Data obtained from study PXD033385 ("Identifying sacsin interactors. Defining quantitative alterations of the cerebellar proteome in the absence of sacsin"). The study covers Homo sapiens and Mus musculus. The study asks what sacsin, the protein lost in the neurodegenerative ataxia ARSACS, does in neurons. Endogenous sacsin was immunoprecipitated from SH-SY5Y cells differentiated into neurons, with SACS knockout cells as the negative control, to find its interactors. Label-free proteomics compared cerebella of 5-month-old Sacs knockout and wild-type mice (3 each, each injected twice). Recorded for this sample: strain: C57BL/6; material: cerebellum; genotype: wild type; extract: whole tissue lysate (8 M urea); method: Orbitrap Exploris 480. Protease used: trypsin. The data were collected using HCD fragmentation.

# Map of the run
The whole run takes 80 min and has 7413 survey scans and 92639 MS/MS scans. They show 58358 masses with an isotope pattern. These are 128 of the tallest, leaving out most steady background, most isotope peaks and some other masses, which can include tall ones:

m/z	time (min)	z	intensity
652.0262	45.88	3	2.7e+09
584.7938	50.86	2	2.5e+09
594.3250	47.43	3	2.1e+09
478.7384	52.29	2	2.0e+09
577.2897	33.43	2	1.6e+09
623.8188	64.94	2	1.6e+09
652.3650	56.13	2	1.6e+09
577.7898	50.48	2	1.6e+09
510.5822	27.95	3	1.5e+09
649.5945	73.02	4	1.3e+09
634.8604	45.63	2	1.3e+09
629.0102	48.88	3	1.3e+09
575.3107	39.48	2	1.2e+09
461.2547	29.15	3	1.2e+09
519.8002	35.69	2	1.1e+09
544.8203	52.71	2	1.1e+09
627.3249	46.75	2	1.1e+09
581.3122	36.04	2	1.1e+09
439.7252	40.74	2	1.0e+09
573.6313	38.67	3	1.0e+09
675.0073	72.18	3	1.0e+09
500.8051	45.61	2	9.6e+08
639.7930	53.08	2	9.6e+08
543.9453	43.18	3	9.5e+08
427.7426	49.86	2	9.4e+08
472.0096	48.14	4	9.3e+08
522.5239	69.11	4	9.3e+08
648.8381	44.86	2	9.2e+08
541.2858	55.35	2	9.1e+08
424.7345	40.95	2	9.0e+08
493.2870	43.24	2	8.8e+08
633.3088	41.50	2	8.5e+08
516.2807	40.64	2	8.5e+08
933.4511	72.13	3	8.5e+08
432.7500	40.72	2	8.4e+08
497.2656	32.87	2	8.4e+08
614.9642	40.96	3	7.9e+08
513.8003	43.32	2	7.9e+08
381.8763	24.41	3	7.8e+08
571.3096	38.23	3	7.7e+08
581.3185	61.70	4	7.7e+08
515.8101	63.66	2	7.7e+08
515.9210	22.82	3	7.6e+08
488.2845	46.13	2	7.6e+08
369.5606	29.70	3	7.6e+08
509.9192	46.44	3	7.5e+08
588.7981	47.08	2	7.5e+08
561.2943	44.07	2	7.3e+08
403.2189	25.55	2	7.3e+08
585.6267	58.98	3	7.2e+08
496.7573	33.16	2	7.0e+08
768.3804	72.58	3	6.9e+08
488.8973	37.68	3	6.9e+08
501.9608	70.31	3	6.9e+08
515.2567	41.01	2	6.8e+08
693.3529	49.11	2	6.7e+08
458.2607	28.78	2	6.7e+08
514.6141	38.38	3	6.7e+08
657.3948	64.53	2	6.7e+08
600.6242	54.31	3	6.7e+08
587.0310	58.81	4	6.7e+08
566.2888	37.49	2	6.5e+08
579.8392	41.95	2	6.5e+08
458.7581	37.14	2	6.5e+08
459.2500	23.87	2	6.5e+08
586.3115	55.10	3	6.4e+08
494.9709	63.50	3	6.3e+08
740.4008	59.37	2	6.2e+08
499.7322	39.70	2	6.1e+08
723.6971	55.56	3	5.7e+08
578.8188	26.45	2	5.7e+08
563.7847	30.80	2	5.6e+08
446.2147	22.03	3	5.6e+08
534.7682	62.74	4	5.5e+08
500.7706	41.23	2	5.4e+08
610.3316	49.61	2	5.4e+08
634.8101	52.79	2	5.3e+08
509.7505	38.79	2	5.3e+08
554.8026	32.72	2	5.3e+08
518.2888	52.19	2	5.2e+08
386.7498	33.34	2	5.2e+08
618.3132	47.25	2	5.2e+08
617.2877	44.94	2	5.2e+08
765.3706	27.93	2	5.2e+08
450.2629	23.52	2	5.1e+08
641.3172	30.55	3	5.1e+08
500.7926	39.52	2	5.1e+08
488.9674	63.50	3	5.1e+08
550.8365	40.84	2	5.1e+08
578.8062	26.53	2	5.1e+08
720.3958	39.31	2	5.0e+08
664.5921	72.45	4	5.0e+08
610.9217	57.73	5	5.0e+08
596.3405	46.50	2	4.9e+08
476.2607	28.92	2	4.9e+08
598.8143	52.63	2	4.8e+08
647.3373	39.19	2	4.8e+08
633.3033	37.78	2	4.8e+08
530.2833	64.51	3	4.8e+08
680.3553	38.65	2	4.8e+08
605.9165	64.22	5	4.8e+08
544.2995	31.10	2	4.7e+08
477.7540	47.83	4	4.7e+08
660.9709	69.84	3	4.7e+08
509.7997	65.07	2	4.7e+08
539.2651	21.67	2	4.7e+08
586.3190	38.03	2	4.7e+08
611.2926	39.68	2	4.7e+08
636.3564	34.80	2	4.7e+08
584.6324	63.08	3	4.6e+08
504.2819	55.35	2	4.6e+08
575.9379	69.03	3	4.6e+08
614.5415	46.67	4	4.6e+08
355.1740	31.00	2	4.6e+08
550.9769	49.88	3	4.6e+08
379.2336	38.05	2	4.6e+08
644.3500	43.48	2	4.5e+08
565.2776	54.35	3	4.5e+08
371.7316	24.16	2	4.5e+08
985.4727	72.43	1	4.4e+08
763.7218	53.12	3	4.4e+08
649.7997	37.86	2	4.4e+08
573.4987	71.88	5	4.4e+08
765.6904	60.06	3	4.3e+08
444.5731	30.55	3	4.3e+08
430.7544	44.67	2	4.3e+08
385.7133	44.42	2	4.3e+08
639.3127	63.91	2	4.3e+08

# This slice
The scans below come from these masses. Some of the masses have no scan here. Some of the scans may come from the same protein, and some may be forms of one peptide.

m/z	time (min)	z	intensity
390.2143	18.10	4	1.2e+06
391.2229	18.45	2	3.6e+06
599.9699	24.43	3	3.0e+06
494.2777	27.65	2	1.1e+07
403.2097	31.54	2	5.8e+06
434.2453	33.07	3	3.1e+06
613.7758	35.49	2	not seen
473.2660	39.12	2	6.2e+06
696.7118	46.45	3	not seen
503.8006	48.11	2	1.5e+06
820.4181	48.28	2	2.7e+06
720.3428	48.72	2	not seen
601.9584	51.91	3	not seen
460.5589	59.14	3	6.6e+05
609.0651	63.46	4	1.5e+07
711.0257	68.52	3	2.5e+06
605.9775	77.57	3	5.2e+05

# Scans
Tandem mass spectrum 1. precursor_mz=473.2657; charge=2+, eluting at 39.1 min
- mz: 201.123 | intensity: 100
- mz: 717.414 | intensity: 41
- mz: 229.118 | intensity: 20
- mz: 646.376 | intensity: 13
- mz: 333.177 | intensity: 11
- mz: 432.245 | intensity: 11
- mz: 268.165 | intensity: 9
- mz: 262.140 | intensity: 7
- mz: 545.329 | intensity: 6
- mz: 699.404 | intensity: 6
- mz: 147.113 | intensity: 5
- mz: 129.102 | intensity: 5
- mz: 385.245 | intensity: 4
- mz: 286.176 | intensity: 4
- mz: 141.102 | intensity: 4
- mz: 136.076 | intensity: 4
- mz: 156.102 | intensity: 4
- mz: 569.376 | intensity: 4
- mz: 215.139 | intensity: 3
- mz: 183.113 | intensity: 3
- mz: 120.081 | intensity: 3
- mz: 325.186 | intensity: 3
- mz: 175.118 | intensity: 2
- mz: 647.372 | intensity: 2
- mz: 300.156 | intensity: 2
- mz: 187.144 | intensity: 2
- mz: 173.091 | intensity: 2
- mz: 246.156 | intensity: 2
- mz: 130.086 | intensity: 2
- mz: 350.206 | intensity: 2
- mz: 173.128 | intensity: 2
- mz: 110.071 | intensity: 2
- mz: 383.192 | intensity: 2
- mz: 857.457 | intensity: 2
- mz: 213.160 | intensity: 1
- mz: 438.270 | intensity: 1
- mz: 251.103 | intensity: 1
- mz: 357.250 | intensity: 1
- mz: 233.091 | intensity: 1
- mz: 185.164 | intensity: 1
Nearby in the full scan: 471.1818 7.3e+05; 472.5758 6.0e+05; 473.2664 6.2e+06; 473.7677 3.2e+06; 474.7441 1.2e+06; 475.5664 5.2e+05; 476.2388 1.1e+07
Annotation:
  147.113 y1 +K
  262.140 y2 +D
  333.177 y3 +A
  432.245 y4 +V
  545.329 y5 +I
  646.376 y6 +T
  717.414 y7 +A
  229.118 b2 +DI
  300.156 b3 +A
  129.102 y1-H2O
  130.086 y1-NH3
  699.404 y7-H2O
  350.206 y7-H2O²⁺
  383.192 b4-H2O
  201.123 a2
  173.091 internal AT
  185.164 internal IV-CO
  187.144 internal TI-CO
  213.160 internal IV
  215.139 internal TI
  268.165 internal IAT-H2O
  286.176 internal IAT
  385.245 internal ATIV
Proposed peptides:
* DIATIVADK - 99%
Source protein: Ribosome maturation protein SBDS (Sbds, P70122)

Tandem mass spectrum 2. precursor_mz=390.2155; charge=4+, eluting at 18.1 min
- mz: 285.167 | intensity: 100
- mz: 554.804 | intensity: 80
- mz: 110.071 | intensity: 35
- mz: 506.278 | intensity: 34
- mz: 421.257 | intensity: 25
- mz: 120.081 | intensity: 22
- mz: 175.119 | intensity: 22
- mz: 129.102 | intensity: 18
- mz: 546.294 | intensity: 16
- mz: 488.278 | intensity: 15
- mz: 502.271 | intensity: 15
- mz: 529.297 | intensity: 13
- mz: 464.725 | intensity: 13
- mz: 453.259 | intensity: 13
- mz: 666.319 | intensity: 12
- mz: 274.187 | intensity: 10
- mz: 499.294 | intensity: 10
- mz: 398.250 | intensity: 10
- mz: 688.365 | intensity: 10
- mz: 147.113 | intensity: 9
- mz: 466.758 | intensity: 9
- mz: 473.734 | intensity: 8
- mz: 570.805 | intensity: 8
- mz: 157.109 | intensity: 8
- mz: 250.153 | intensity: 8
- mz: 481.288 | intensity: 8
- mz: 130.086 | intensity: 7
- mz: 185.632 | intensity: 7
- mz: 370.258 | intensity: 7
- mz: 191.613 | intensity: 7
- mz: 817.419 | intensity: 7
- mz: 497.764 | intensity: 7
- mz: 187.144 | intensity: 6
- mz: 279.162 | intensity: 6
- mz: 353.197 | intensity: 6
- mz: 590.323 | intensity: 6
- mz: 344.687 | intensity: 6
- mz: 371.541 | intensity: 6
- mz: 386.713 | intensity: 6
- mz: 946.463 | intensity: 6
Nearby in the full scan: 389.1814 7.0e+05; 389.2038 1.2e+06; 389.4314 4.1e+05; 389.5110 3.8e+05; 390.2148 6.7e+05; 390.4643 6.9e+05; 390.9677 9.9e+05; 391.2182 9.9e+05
Annotation:
  147.113 y1 +K
  688.365 y6
  344.687 y6²⁺
  817.419 y7 +E
  946.463 y8 +E
  473.734 y8²⁺
  285.167 b2 +RQ
  398.250 b3 +I
  499.294 b4 +T
  250.153 b4²⁺
  129.102 y1-H2O
  130.086 y1-NH3
  464.725 y8-H2O²⁺
  481.288 b4-H2O
  370.258 a3
Proposed peptides:
* RQITIEEGEQRAK - 99%
Source protein: Ras-related protein Rab-6B (Rab6b, P61294)

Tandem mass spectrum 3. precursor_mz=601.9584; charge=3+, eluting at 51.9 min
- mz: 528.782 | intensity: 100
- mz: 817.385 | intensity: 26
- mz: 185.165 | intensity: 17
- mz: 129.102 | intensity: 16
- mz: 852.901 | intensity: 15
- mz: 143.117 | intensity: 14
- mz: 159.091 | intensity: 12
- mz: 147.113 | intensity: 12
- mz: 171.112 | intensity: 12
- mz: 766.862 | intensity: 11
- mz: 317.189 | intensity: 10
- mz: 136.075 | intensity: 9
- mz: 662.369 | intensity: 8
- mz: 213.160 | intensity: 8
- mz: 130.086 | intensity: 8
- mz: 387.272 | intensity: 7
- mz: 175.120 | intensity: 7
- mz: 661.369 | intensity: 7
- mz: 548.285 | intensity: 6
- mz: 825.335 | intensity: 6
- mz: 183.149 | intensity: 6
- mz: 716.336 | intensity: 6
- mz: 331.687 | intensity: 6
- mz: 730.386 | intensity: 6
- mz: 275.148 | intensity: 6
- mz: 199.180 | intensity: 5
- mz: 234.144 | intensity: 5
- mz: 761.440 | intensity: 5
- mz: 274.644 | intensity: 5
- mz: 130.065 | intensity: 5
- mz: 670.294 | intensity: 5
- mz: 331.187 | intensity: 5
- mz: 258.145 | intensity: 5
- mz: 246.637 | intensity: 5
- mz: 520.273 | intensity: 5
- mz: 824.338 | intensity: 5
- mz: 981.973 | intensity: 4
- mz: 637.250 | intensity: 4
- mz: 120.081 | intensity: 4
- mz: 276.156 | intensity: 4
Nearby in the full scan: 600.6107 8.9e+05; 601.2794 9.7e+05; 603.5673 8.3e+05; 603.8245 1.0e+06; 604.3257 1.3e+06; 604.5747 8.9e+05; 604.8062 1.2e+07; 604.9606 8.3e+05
Annotation:
  175.120 y1 +R
  387.272 y3 +LV
  528.782 y8²⁺
  716.336 y11²⁺ +EMD
  766.862 y12²⁺ +T
  817.385 y13²⁺ +T
  852.901 y14²⁺ +A
  171.112 b2 +VA
  520.273 y8-NH3²⁺
  143.117 a2
  185.165 internal LV-CO
  213.160 internal LV
  670.294 internal PRWDD
  159.091 W immonium
Proposed peptides:
* VATTEMDPRWDDLVR - 99%
Source protein: EPM2A-interacting protein 1 (Epm2aip1, Q8VEH5)

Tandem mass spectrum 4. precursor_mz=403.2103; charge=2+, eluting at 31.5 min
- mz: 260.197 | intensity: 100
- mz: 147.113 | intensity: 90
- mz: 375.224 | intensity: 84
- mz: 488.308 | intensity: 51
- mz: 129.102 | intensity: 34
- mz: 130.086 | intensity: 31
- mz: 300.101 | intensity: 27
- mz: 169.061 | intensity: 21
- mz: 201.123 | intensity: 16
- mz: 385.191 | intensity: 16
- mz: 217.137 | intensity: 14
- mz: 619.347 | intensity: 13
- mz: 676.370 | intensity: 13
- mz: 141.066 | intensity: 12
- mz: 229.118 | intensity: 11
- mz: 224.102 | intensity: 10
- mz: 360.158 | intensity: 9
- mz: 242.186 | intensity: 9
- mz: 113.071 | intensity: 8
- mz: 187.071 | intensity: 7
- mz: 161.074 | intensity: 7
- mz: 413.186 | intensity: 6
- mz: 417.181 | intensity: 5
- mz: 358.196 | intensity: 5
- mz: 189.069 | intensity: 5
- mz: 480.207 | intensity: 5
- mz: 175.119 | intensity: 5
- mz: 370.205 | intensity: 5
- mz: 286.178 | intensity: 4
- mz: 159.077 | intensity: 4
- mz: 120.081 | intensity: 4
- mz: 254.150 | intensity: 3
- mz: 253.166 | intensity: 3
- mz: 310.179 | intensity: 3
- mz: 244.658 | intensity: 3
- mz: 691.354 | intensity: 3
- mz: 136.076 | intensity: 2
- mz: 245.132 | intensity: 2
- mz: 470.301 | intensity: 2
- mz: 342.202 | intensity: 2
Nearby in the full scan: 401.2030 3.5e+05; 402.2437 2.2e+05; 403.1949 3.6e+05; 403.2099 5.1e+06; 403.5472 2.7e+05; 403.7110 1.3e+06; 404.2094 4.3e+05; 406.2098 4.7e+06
Annotation:
  147.113 y1 +K
  260.197 y2 +I
  375.224 y3 +D
  488.308 y4 +I
  244.658 y4²⁺
  619.347 y5 +M
  310.179 y5²⁺
  676.370 y6 +G
  187.071 b2 +EG
  129.102 y1-H2O
  130.086 y1-NH3
  242.186 y2-H2O
  358.196 y3-NH3
  470.301 y4-H2O
  169.061 b2-H2O
  300.101 b3-H2O
  413.186 b4-H2O
  159.077 a2
  161.074 internal GM-CO
  189.069 internal GM
  201.123 internal ID-CO
  217.137 internal MI-CO
  229.118 internal ID
  245.132 internal MI
  342.202 internal IDI
  360.158 internal MID
  417.181 internal GMID
Proposed peptides:
* EGMIDIK - 99%
Source protein: Ras-related protein Rab-6B (Rab6b, P61294)

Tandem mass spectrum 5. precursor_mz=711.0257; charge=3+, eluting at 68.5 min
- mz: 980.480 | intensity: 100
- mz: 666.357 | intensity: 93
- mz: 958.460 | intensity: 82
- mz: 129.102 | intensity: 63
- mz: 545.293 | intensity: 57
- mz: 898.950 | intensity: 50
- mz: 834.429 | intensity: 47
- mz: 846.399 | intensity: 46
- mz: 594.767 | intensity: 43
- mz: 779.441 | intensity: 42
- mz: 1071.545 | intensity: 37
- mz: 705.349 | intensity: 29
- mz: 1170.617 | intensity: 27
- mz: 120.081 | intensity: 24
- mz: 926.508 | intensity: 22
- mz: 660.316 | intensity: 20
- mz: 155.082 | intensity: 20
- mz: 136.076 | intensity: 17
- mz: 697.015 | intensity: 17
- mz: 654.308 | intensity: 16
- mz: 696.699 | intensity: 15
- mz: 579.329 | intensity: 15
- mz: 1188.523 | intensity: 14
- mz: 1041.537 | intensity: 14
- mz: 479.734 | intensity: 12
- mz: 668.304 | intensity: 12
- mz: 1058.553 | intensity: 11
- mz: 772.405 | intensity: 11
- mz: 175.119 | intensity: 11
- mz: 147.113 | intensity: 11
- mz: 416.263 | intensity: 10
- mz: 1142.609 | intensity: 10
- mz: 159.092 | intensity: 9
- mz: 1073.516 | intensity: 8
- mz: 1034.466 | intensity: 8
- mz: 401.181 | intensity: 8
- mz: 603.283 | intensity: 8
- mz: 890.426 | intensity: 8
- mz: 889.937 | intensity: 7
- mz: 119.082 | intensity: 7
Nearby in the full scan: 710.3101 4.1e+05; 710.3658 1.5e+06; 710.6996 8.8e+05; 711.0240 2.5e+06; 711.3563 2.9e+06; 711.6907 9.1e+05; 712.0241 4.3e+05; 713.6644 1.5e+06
Annotation:
  175.119 y1 +R
  416.263 y3 +LQ
  579.329 y4 +Y
  666.357 y5 +S
  779.441 y6 +I
  926.508 y7 +F
  1041.537 y8 +D
  834.429 y14²⁺
  898.950 y15²⁺ +E
  980.480 y16²⁺ +Y
  603.283 b10²⁺
  889.937 y15-H2O²⁺
  890.426 y15-NH3²⁺
  1188.523 b10-NH3
  594.767 b10-NH3²⁺
  668.304 b11-NH3²⁺
  705.349 precursor-NH3³⁺
  120.081 F immonium
  136.076 Y immonium
Proposed peptides:
* [+43.0058]-KYEGGRELNDFISYLQR - 90%
Source protein: Protein disulfide-isomerase A3 (Pdia3, P27773)

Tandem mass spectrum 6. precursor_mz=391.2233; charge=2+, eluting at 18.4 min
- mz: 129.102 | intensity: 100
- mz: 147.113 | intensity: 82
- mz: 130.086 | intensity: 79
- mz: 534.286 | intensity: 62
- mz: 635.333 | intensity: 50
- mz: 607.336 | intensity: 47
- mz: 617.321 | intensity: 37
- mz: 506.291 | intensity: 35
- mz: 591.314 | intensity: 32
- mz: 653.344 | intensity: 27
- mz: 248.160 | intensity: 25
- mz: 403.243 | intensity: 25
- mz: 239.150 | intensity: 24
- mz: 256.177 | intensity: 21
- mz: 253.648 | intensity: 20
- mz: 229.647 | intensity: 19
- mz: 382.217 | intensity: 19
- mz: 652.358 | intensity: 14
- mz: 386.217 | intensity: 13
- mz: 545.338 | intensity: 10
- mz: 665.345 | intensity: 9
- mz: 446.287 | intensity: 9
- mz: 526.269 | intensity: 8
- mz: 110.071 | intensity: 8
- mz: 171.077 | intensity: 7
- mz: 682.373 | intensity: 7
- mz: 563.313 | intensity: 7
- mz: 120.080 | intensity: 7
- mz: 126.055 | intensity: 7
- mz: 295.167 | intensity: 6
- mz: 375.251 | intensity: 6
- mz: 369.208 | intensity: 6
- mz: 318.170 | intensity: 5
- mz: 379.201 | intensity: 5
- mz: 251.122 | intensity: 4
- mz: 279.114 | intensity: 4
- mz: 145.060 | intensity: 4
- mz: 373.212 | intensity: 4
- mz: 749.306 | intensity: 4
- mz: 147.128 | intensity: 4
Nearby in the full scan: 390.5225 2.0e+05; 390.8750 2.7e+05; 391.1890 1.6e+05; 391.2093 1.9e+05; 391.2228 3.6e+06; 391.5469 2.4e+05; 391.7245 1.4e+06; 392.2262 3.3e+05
Annotation: no assignments
Proposed peptides: unknown

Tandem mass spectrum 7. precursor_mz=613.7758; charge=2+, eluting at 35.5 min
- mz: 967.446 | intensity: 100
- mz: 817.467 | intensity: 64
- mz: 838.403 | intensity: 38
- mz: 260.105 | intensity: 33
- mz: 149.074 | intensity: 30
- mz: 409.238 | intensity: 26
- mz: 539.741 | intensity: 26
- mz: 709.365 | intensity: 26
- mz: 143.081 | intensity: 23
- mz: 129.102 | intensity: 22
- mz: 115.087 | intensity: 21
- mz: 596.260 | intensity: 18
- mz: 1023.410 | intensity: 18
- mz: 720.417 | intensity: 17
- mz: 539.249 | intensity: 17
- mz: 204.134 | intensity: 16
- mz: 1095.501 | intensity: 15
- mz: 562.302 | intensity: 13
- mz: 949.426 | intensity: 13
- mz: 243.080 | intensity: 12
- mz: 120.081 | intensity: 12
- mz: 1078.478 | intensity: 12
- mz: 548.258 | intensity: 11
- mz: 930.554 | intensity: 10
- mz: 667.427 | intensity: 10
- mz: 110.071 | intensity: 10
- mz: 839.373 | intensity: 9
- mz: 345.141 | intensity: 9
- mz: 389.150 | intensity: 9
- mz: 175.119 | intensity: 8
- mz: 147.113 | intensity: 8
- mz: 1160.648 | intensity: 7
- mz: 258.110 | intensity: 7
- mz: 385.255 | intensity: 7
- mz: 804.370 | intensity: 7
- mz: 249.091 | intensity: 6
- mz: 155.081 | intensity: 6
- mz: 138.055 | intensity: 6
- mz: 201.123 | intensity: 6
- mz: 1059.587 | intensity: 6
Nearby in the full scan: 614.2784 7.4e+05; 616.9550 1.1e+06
Annotation:
  147.113 y1 +K
  204.134 y2 +G
  562.302 y5 +SRD
  709.365 y6 +F
  838.403 y7 +E
  967.446 y8 +E
  1095.501 y9 +Q
  548.258 y9²⁺
  260.105 b2 +MQ
  389.150 b3 +E
  1023.410 b8
  129.102 y1-H2O
  949.426 y8-H2O
  1078.478 y9-NH3
  539.249 y9-H2O²⁺
  539.741 y9-NH3²⁺
  243.080 b2-NH3
  258.110 internal QE
  120.081 F immonium
Proposed peptides:
* MQEEFSRDGK - 99%
Source protein: Protein disulfide-isomerase A3 (Pdia3, P27773)

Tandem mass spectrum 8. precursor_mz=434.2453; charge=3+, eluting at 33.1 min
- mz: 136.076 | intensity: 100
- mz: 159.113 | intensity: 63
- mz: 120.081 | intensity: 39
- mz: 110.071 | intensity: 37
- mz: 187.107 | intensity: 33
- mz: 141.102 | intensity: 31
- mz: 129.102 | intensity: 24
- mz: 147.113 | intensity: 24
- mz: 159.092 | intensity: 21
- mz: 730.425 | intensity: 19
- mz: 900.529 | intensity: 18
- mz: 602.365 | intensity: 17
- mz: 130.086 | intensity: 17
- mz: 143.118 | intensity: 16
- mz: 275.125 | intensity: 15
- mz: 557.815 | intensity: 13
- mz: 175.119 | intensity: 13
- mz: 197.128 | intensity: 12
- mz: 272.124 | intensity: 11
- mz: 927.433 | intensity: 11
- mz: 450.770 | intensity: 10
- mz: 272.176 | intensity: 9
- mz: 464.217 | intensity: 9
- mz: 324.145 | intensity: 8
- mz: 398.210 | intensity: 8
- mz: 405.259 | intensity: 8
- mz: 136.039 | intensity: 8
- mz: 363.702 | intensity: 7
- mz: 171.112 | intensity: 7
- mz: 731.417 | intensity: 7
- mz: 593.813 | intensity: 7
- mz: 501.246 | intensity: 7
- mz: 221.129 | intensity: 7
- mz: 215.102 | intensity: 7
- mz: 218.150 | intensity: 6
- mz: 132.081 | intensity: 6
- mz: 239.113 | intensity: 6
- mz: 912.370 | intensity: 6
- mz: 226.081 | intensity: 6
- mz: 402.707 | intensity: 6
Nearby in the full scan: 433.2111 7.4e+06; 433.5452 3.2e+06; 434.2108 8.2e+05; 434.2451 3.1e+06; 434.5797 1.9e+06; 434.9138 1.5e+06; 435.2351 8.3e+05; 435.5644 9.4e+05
Annotation:
  147.113 y1 +K
  602.365 y5
  730.425 y6 +Q
  900.529 y8 +GL
  450.770 y8²⁺
  557.815 y10²⁺ +DV
  187.107 b2 +SV
  129.102 y1-H2O
  130.086 y1-NH3
  159.113 a2
  272.124 internal DVG
Proposed peptides:
* SVDVGLQGLREK - 90%
Source protein: SEC14 domain and spectrin repeat-containing protein 1 (Sestd1, Q80UK0)

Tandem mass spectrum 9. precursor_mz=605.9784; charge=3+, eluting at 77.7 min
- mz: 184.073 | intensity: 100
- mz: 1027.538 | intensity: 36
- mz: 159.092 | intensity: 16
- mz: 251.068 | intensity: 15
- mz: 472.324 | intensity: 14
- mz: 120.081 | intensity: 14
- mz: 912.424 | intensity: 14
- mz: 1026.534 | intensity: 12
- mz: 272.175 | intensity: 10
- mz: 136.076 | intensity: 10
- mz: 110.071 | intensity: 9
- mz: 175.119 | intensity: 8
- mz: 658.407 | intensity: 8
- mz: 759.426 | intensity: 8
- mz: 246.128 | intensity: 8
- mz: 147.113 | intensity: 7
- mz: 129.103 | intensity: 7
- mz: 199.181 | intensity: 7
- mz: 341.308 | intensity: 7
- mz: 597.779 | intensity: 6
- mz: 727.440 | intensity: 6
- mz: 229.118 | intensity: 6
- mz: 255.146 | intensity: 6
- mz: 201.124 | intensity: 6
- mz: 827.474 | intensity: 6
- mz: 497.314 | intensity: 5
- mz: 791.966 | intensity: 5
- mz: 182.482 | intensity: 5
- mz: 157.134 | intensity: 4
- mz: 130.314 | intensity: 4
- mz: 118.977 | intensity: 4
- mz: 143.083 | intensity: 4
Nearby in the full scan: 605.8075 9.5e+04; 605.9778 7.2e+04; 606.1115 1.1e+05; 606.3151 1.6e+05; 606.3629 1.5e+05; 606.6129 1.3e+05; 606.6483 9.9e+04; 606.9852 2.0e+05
Annotation: no assignments
Proposed peptides: unidentified

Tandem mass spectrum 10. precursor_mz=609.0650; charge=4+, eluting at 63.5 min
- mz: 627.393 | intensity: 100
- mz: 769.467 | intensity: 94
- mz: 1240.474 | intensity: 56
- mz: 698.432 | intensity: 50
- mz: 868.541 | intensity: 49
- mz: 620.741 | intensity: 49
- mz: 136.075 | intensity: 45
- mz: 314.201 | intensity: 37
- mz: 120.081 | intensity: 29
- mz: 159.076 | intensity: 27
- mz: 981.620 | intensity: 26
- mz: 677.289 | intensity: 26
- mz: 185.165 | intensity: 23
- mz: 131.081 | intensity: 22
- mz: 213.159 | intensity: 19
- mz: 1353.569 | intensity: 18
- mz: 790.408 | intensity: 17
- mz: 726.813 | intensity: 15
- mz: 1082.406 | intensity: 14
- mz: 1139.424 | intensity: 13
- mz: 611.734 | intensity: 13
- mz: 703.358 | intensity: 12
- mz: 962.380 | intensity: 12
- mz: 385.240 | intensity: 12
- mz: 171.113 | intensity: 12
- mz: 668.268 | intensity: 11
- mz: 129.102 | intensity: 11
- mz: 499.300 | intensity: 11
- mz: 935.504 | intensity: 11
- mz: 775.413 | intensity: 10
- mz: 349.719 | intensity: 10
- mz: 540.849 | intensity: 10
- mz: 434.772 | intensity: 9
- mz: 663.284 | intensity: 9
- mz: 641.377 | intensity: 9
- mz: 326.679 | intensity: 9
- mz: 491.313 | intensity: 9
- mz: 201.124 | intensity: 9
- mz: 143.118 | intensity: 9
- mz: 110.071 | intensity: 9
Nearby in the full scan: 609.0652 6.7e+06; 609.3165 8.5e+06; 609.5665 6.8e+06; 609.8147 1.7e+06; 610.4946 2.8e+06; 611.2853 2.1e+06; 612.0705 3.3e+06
Annotation:
  627.393 y5
  314.201 y5²⁺
  698.432 y6 +A
  349.719 y6²⁺
  769.467 y7 +A
  385.240 y7²⁺
  868.541 y8 +V
  434.772 y8²⁺
  981.620 y9 +L
  491.313 y9²⁺
  540.849 y10²⁺ +V
  159.076 b2 +TG
  962.380 b9
  1240.474 b11 +YD
  620.741 b11²⁺
  1353.569 b12 +I
  677.289 b12²⁺
  726.813 b13²⁺ +V
  129.102 y1-H2O
  611.734 b11-H2O²⁺
  131.081 a2
  143.118 internal VA-CO
  171.113 internal VA
  185.165 internal IV-CO
  213.159 internal IV
  110.071 H immonium
  120.081 F immonium
  136.075 Y immonium
Proposed peptides:
* TGSETHSDFYDIVLVAAPLNRK - 90%
Source protein: Prenylcysteine oxidase 1 (Pcyox1, Q9CQF9)

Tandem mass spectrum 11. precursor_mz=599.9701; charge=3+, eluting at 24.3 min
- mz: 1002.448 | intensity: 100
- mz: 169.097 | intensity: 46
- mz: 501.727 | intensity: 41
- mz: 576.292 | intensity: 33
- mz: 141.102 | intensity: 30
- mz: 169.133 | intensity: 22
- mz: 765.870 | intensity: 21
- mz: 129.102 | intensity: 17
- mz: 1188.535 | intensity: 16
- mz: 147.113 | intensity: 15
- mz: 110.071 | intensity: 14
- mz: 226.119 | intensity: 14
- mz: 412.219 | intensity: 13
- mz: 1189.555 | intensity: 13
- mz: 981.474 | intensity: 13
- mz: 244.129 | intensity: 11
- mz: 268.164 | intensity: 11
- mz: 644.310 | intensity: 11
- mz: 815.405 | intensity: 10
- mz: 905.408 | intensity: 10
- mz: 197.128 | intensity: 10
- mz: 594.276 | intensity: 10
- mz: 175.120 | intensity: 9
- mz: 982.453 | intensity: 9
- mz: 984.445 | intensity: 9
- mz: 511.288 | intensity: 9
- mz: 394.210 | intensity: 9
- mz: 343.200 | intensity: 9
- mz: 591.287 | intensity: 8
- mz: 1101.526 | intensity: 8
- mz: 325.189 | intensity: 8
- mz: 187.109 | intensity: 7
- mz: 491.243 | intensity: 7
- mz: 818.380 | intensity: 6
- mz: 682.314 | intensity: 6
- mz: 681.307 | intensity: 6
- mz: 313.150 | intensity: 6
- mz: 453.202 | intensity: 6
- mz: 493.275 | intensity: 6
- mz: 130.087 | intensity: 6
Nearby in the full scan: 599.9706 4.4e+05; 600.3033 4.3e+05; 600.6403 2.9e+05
Annotation:
  147.113 y1 +K
  594.276 y6
  681.307 y7 +S
  905.408 y9 +SH
  453.202 y9²⁺
  1002.448 y10 +P
  501.727 y10²⁺
  1101.526 y11 +V
  1188.535 y12 +S
  644.310 y13²⁺ +V
  765.870 y16²⁺ +GSV
  815.405 y17²⁺ +V
  576.292 y18³⁺ +P
  169.097 b2 +AP
  268.164 b3 +V
  325.189 b4 +G
  412.219 b5 +S
  511.288 b6 +V
  129.102 y1-H2O
  130.087 y1-NH3
  244.129 y2-H2O
  984.445 y10-H2O
  394.210 b5-H2O
  493.275 b6-H2O
  141.102 a2
  169.133 internal PV-CO
  187.109 internal SV
  197.128 internal PV
  343.200 internal VGSV
  110.071 H immonium
Proposed peptides:
* APVGSVVSVPSHSSASSDK - 99%
Source protein: Arf-GAP domain and FG repeat-containing protein 1 (Agfg1, Q8K2K6)

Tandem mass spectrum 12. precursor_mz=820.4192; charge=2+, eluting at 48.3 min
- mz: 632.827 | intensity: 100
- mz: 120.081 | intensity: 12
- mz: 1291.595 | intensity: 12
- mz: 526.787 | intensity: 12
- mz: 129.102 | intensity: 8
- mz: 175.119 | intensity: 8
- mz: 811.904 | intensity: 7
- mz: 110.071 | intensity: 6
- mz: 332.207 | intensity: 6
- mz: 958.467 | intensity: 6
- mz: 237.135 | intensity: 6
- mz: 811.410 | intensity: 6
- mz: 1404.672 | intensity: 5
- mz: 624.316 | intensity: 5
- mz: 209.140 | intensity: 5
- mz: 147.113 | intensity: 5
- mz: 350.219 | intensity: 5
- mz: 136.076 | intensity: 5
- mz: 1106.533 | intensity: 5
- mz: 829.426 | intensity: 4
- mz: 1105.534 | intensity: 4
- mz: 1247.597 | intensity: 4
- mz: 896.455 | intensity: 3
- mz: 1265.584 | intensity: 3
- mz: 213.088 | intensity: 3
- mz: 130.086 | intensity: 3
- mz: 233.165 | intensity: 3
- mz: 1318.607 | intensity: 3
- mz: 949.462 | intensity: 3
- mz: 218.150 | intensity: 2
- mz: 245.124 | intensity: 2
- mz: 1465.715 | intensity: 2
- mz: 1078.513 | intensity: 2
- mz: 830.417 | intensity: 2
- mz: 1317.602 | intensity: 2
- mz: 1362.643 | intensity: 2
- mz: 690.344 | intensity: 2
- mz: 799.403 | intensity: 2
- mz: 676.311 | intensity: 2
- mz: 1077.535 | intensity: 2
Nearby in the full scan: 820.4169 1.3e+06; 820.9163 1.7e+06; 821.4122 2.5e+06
Annotation:
  175.119 y1 +R
  526.787 y8²⁺
  632.827 y10²⁺ +PD
  690.344 y11²⁺ +D
  1465.715 b12
  245.124 y2-NH3
  624.316 y10-NH3²⁺
  1362.643 y11-NH3
  1247.597 b10-H2O
  233.165 a2
  811.410 precursor-H2O²⁺
  811.904 precursor-NH3²⁺
  213.088 internal DP
  120.081 F immonium
  136.076 Y immonium
Proposed peptides:
* IFDPDRYQMVISR - 99%
Source protein: EPM2A-interacting protein 1 (Epm2aip1, Q8VEH5)

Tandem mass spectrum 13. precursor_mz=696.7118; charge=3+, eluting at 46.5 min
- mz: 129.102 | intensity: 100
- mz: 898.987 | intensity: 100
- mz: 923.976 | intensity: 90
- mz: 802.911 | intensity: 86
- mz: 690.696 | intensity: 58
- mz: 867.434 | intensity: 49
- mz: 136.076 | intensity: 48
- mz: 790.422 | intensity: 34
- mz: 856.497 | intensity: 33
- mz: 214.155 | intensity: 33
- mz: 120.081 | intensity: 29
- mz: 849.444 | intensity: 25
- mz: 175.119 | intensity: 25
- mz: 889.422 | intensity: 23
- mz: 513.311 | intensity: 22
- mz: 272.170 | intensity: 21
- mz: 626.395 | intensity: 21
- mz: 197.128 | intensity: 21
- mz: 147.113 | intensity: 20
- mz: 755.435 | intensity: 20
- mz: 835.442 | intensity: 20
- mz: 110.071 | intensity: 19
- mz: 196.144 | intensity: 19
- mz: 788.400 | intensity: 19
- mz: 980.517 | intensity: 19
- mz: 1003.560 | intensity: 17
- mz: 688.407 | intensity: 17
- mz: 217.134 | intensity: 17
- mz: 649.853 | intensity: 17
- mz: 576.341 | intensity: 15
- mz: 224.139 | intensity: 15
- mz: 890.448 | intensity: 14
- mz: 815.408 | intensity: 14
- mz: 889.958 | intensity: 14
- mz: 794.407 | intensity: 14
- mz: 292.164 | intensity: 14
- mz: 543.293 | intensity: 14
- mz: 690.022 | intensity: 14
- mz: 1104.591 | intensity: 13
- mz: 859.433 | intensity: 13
Annotation:
  175.119 y1 +R
  272.170 y2 +P
  513.311 y4 +QL
  626.395 y5 +L
  755.435 y6 +E
  856.497 y7 +T
  1003.560 y8 +F
  1104.591 y9 +T
  649.853 y11²⁺ +PP
  849.444 y14²⁺ +ERN
  898.987 y15²⁺ +V
  292.164 b2 +YK
  790.422 b6
  543.293 b9²⁺ +PPT
  788.400 b13²⁺
  690.696 precursor-H2O³⁺
  120.081 F immonium
  136.076 Y immonium
Proposed peptides:
* YKVERNPPTFTELQLPR - 99%
Source protein: 2',5'-phosphodiesterase 12 (Pde12, Q3TIU4)

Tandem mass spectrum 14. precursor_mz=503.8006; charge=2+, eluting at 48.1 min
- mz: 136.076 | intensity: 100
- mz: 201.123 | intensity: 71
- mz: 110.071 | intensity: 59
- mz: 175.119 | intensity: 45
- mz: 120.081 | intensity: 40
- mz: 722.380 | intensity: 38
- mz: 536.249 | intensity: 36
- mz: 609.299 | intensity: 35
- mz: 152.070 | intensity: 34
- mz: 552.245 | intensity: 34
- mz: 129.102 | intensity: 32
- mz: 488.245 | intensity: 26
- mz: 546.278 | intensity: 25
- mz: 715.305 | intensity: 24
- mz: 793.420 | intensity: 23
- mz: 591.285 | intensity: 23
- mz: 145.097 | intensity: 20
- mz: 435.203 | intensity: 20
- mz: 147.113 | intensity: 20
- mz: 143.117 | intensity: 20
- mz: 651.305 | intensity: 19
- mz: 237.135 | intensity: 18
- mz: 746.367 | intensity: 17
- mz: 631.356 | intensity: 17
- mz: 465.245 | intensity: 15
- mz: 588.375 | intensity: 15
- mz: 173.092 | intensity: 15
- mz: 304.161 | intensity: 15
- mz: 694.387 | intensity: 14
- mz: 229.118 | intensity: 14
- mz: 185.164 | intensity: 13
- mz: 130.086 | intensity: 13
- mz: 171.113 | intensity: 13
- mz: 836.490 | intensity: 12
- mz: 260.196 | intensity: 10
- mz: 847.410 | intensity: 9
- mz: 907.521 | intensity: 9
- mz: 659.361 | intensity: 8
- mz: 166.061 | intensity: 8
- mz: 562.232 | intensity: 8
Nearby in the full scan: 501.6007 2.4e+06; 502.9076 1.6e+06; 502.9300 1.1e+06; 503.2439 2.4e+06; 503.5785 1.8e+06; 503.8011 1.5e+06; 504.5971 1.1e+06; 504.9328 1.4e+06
Annotation:
  147.113 y1 +K
  260.196 y2 +I
  588.375 y5 +TIN
  836.490 y7 +TF
  907.521 y8 +A
  171.113 b2 +VA
  129.102 y1-H2O
  130.086 y1-NH3
  143.117 a2
  120.081 F immonium
Proposed peptides:
* VATFTINIK - 99%
Source protein: Trafficking protein particle complex subunit 9 (Trappc9, Q3U0M1)

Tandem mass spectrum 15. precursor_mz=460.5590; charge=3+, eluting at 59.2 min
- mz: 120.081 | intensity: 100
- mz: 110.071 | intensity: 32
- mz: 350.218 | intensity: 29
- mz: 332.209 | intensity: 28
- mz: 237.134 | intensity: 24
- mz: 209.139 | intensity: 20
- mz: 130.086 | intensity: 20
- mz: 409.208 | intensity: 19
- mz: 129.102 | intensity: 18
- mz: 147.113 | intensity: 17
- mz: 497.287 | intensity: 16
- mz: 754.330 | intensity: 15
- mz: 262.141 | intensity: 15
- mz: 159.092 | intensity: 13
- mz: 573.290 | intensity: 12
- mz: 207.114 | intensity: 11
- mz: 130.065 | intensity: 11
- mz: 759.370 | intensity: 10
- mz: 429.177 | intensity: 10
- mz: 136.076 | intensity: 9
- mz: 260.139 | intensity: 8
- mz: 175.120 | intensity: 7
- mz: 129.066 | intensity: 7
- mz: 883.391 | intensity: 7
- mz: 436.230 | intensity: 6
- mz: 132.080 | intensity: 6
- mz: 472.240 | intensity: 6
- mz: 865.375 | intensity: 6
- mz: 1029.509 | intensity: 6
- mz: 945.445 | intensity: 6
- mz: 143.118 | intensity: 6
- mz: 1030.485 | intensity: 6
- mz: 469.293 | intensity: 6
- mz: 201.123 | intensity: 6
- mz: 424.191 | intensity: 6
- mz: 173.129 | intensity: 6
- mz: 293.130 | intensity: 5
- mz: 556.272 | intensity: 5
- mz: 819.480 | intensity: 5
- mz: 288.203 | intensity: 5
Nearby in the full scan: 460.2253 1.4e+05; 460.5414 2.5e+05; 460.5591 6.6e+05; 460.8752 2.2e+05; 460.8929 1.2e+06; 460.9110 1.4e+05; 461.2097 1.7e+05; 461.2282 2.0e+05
Annotation:
  147.113 y1 +K
  262.141 y2 +D
  409.208 y3 +F
  556.272 y4 +F
  754.330 y6 +DT[-18.0106]
  883.391 y7 +E
  237.134 b2 +HV
  350.218 b3 +L
  497.287 b4 +F
  129.102 y1-H2O
  130.086 y1-NH3
  865.375 y7-H2O
  332.209 b3-H2O
  209.139 a2
  469.293 a4
  110.071 H immonium
  120.081 F immonium
Proposed peptides:
* HVLFEDT[-18.0106]FFDK - 60%
* HVLFED[-18.0106]TFFDK - 25%
* HVLFE[-18.0106]DTFFDK - 5%
Localization is not certain.
Source protein: Synaptic vesicle glycoprotein 2B (Sv2b, Q8BG39)

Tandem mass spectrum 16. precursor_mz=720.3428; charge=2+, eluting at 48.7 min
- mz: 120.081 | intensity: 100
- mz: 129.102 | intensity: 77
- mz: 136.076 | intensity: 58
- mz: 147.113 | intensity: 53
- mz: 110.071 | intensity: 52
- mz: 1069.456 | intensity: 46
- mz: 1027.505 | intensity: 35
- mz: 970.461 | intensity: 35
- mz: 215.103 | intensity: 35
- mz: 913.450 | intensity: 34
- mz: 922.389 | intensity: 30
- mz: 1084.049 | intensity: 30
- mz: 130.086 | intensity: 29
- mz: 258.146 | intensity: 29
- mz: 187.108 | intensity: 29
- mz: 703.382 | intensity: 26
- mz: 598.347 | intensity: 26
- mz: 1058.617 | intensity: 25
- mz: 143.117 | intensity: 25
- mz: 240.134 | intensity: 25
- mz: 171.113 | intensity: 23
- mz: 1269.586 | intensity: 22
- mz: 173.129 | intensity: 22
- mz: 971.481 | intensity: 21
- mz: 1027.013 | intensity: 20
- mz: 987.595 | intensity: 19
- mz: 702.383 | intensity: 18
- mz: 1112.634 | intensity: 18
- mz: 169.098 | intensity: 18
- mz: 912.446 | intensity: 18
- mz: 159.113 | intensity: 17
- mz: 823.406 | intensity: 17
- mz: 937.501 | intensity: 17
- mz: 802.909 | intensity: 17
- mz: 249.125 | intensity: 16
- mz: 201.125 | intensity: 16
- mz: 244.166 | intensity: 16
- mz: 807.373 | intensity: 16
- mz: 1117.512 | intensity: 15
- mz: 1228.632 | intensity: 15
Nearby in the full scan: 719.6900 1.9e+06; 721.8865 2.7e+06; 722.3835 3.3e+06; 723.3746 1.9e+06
Annotation:
  147.113 y1 +K
  807.373 y7
  922.389 y8 +D
  1069.456 y9 +F
  1269.586 y11 +SL
  171.113 b2 +VA
  258.146 b3 +S
  129.102 y1-H2O
  130.086 y1-NH3
  240.134 b3-H2O
  143.117 a2
  120.081 F immonium
Proposed peptides:
* VASLFDSNQICDK - 99%
Source protein: EPM2A-interacting protein 1 (Epm2aip1, Q8VEH5)

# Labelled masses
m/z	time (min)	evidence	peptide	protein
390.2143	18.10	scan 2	RQITIEEGEQRAK	Rab6b
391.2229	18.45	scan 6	unknown	-
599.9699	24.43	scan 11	APVGSVVSVPSHSSASSDK	Agfg1
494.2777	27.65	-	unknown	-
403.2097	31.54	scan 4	EGMIDIK	Rab6b
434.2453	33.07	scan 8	SVDVGLQGLREK	Sestd1
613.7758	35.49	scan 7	MQEEFSRDGK	Pdia3
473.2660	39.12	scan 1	DIATIVADK	Sbds
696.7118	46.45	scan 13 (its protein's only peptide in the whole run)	YKVERNPPTFTELQLPR	Pde12 (rests on one peptide)
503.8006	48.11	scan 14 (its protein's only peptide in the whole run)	VATFTINIK	Trappc9 (rests on one peptide)
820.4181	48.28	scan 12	IFDPDRYQMVISR	Epm2aip1
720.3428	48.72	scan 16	VASLFDSNQICDK	Epm2aip1
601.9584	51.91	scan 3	VATTEMDPRWDDLVR	Epm2aip1
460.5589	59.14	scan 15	HVLFEDT[-18.0106]FFDK (site uncertain)	Sv2b
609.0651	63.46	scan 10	TGSETHSDFYDIVLVAAPLNRK	Pcyox1
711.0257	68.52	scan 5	[+43.0058]-KYEGGRELNDFISYLQR	Pdia3
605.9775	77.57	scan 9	unknown	-

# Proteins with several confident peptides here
- Scans 2 and 4: 2 peptides of Ras-related protein Rab-6B (Rab6b, P61294). These scans cover residues 134-146 and 186-192 of its 208 residues.
- Scans 3, 12 and 16: 3 peptides of EPM2A-interacting protein 1 (Epm2aip1, Q8VEH5). These scans cover residues 455-467, 548-560 and 587-601 of its 606 residues.
- Scans 5 and 7: 2 peptides of Protein disulfide-isomerase A3 (Pdia3, P27773). These scans cover residues 338-347 and 466-482 of its 505 residues.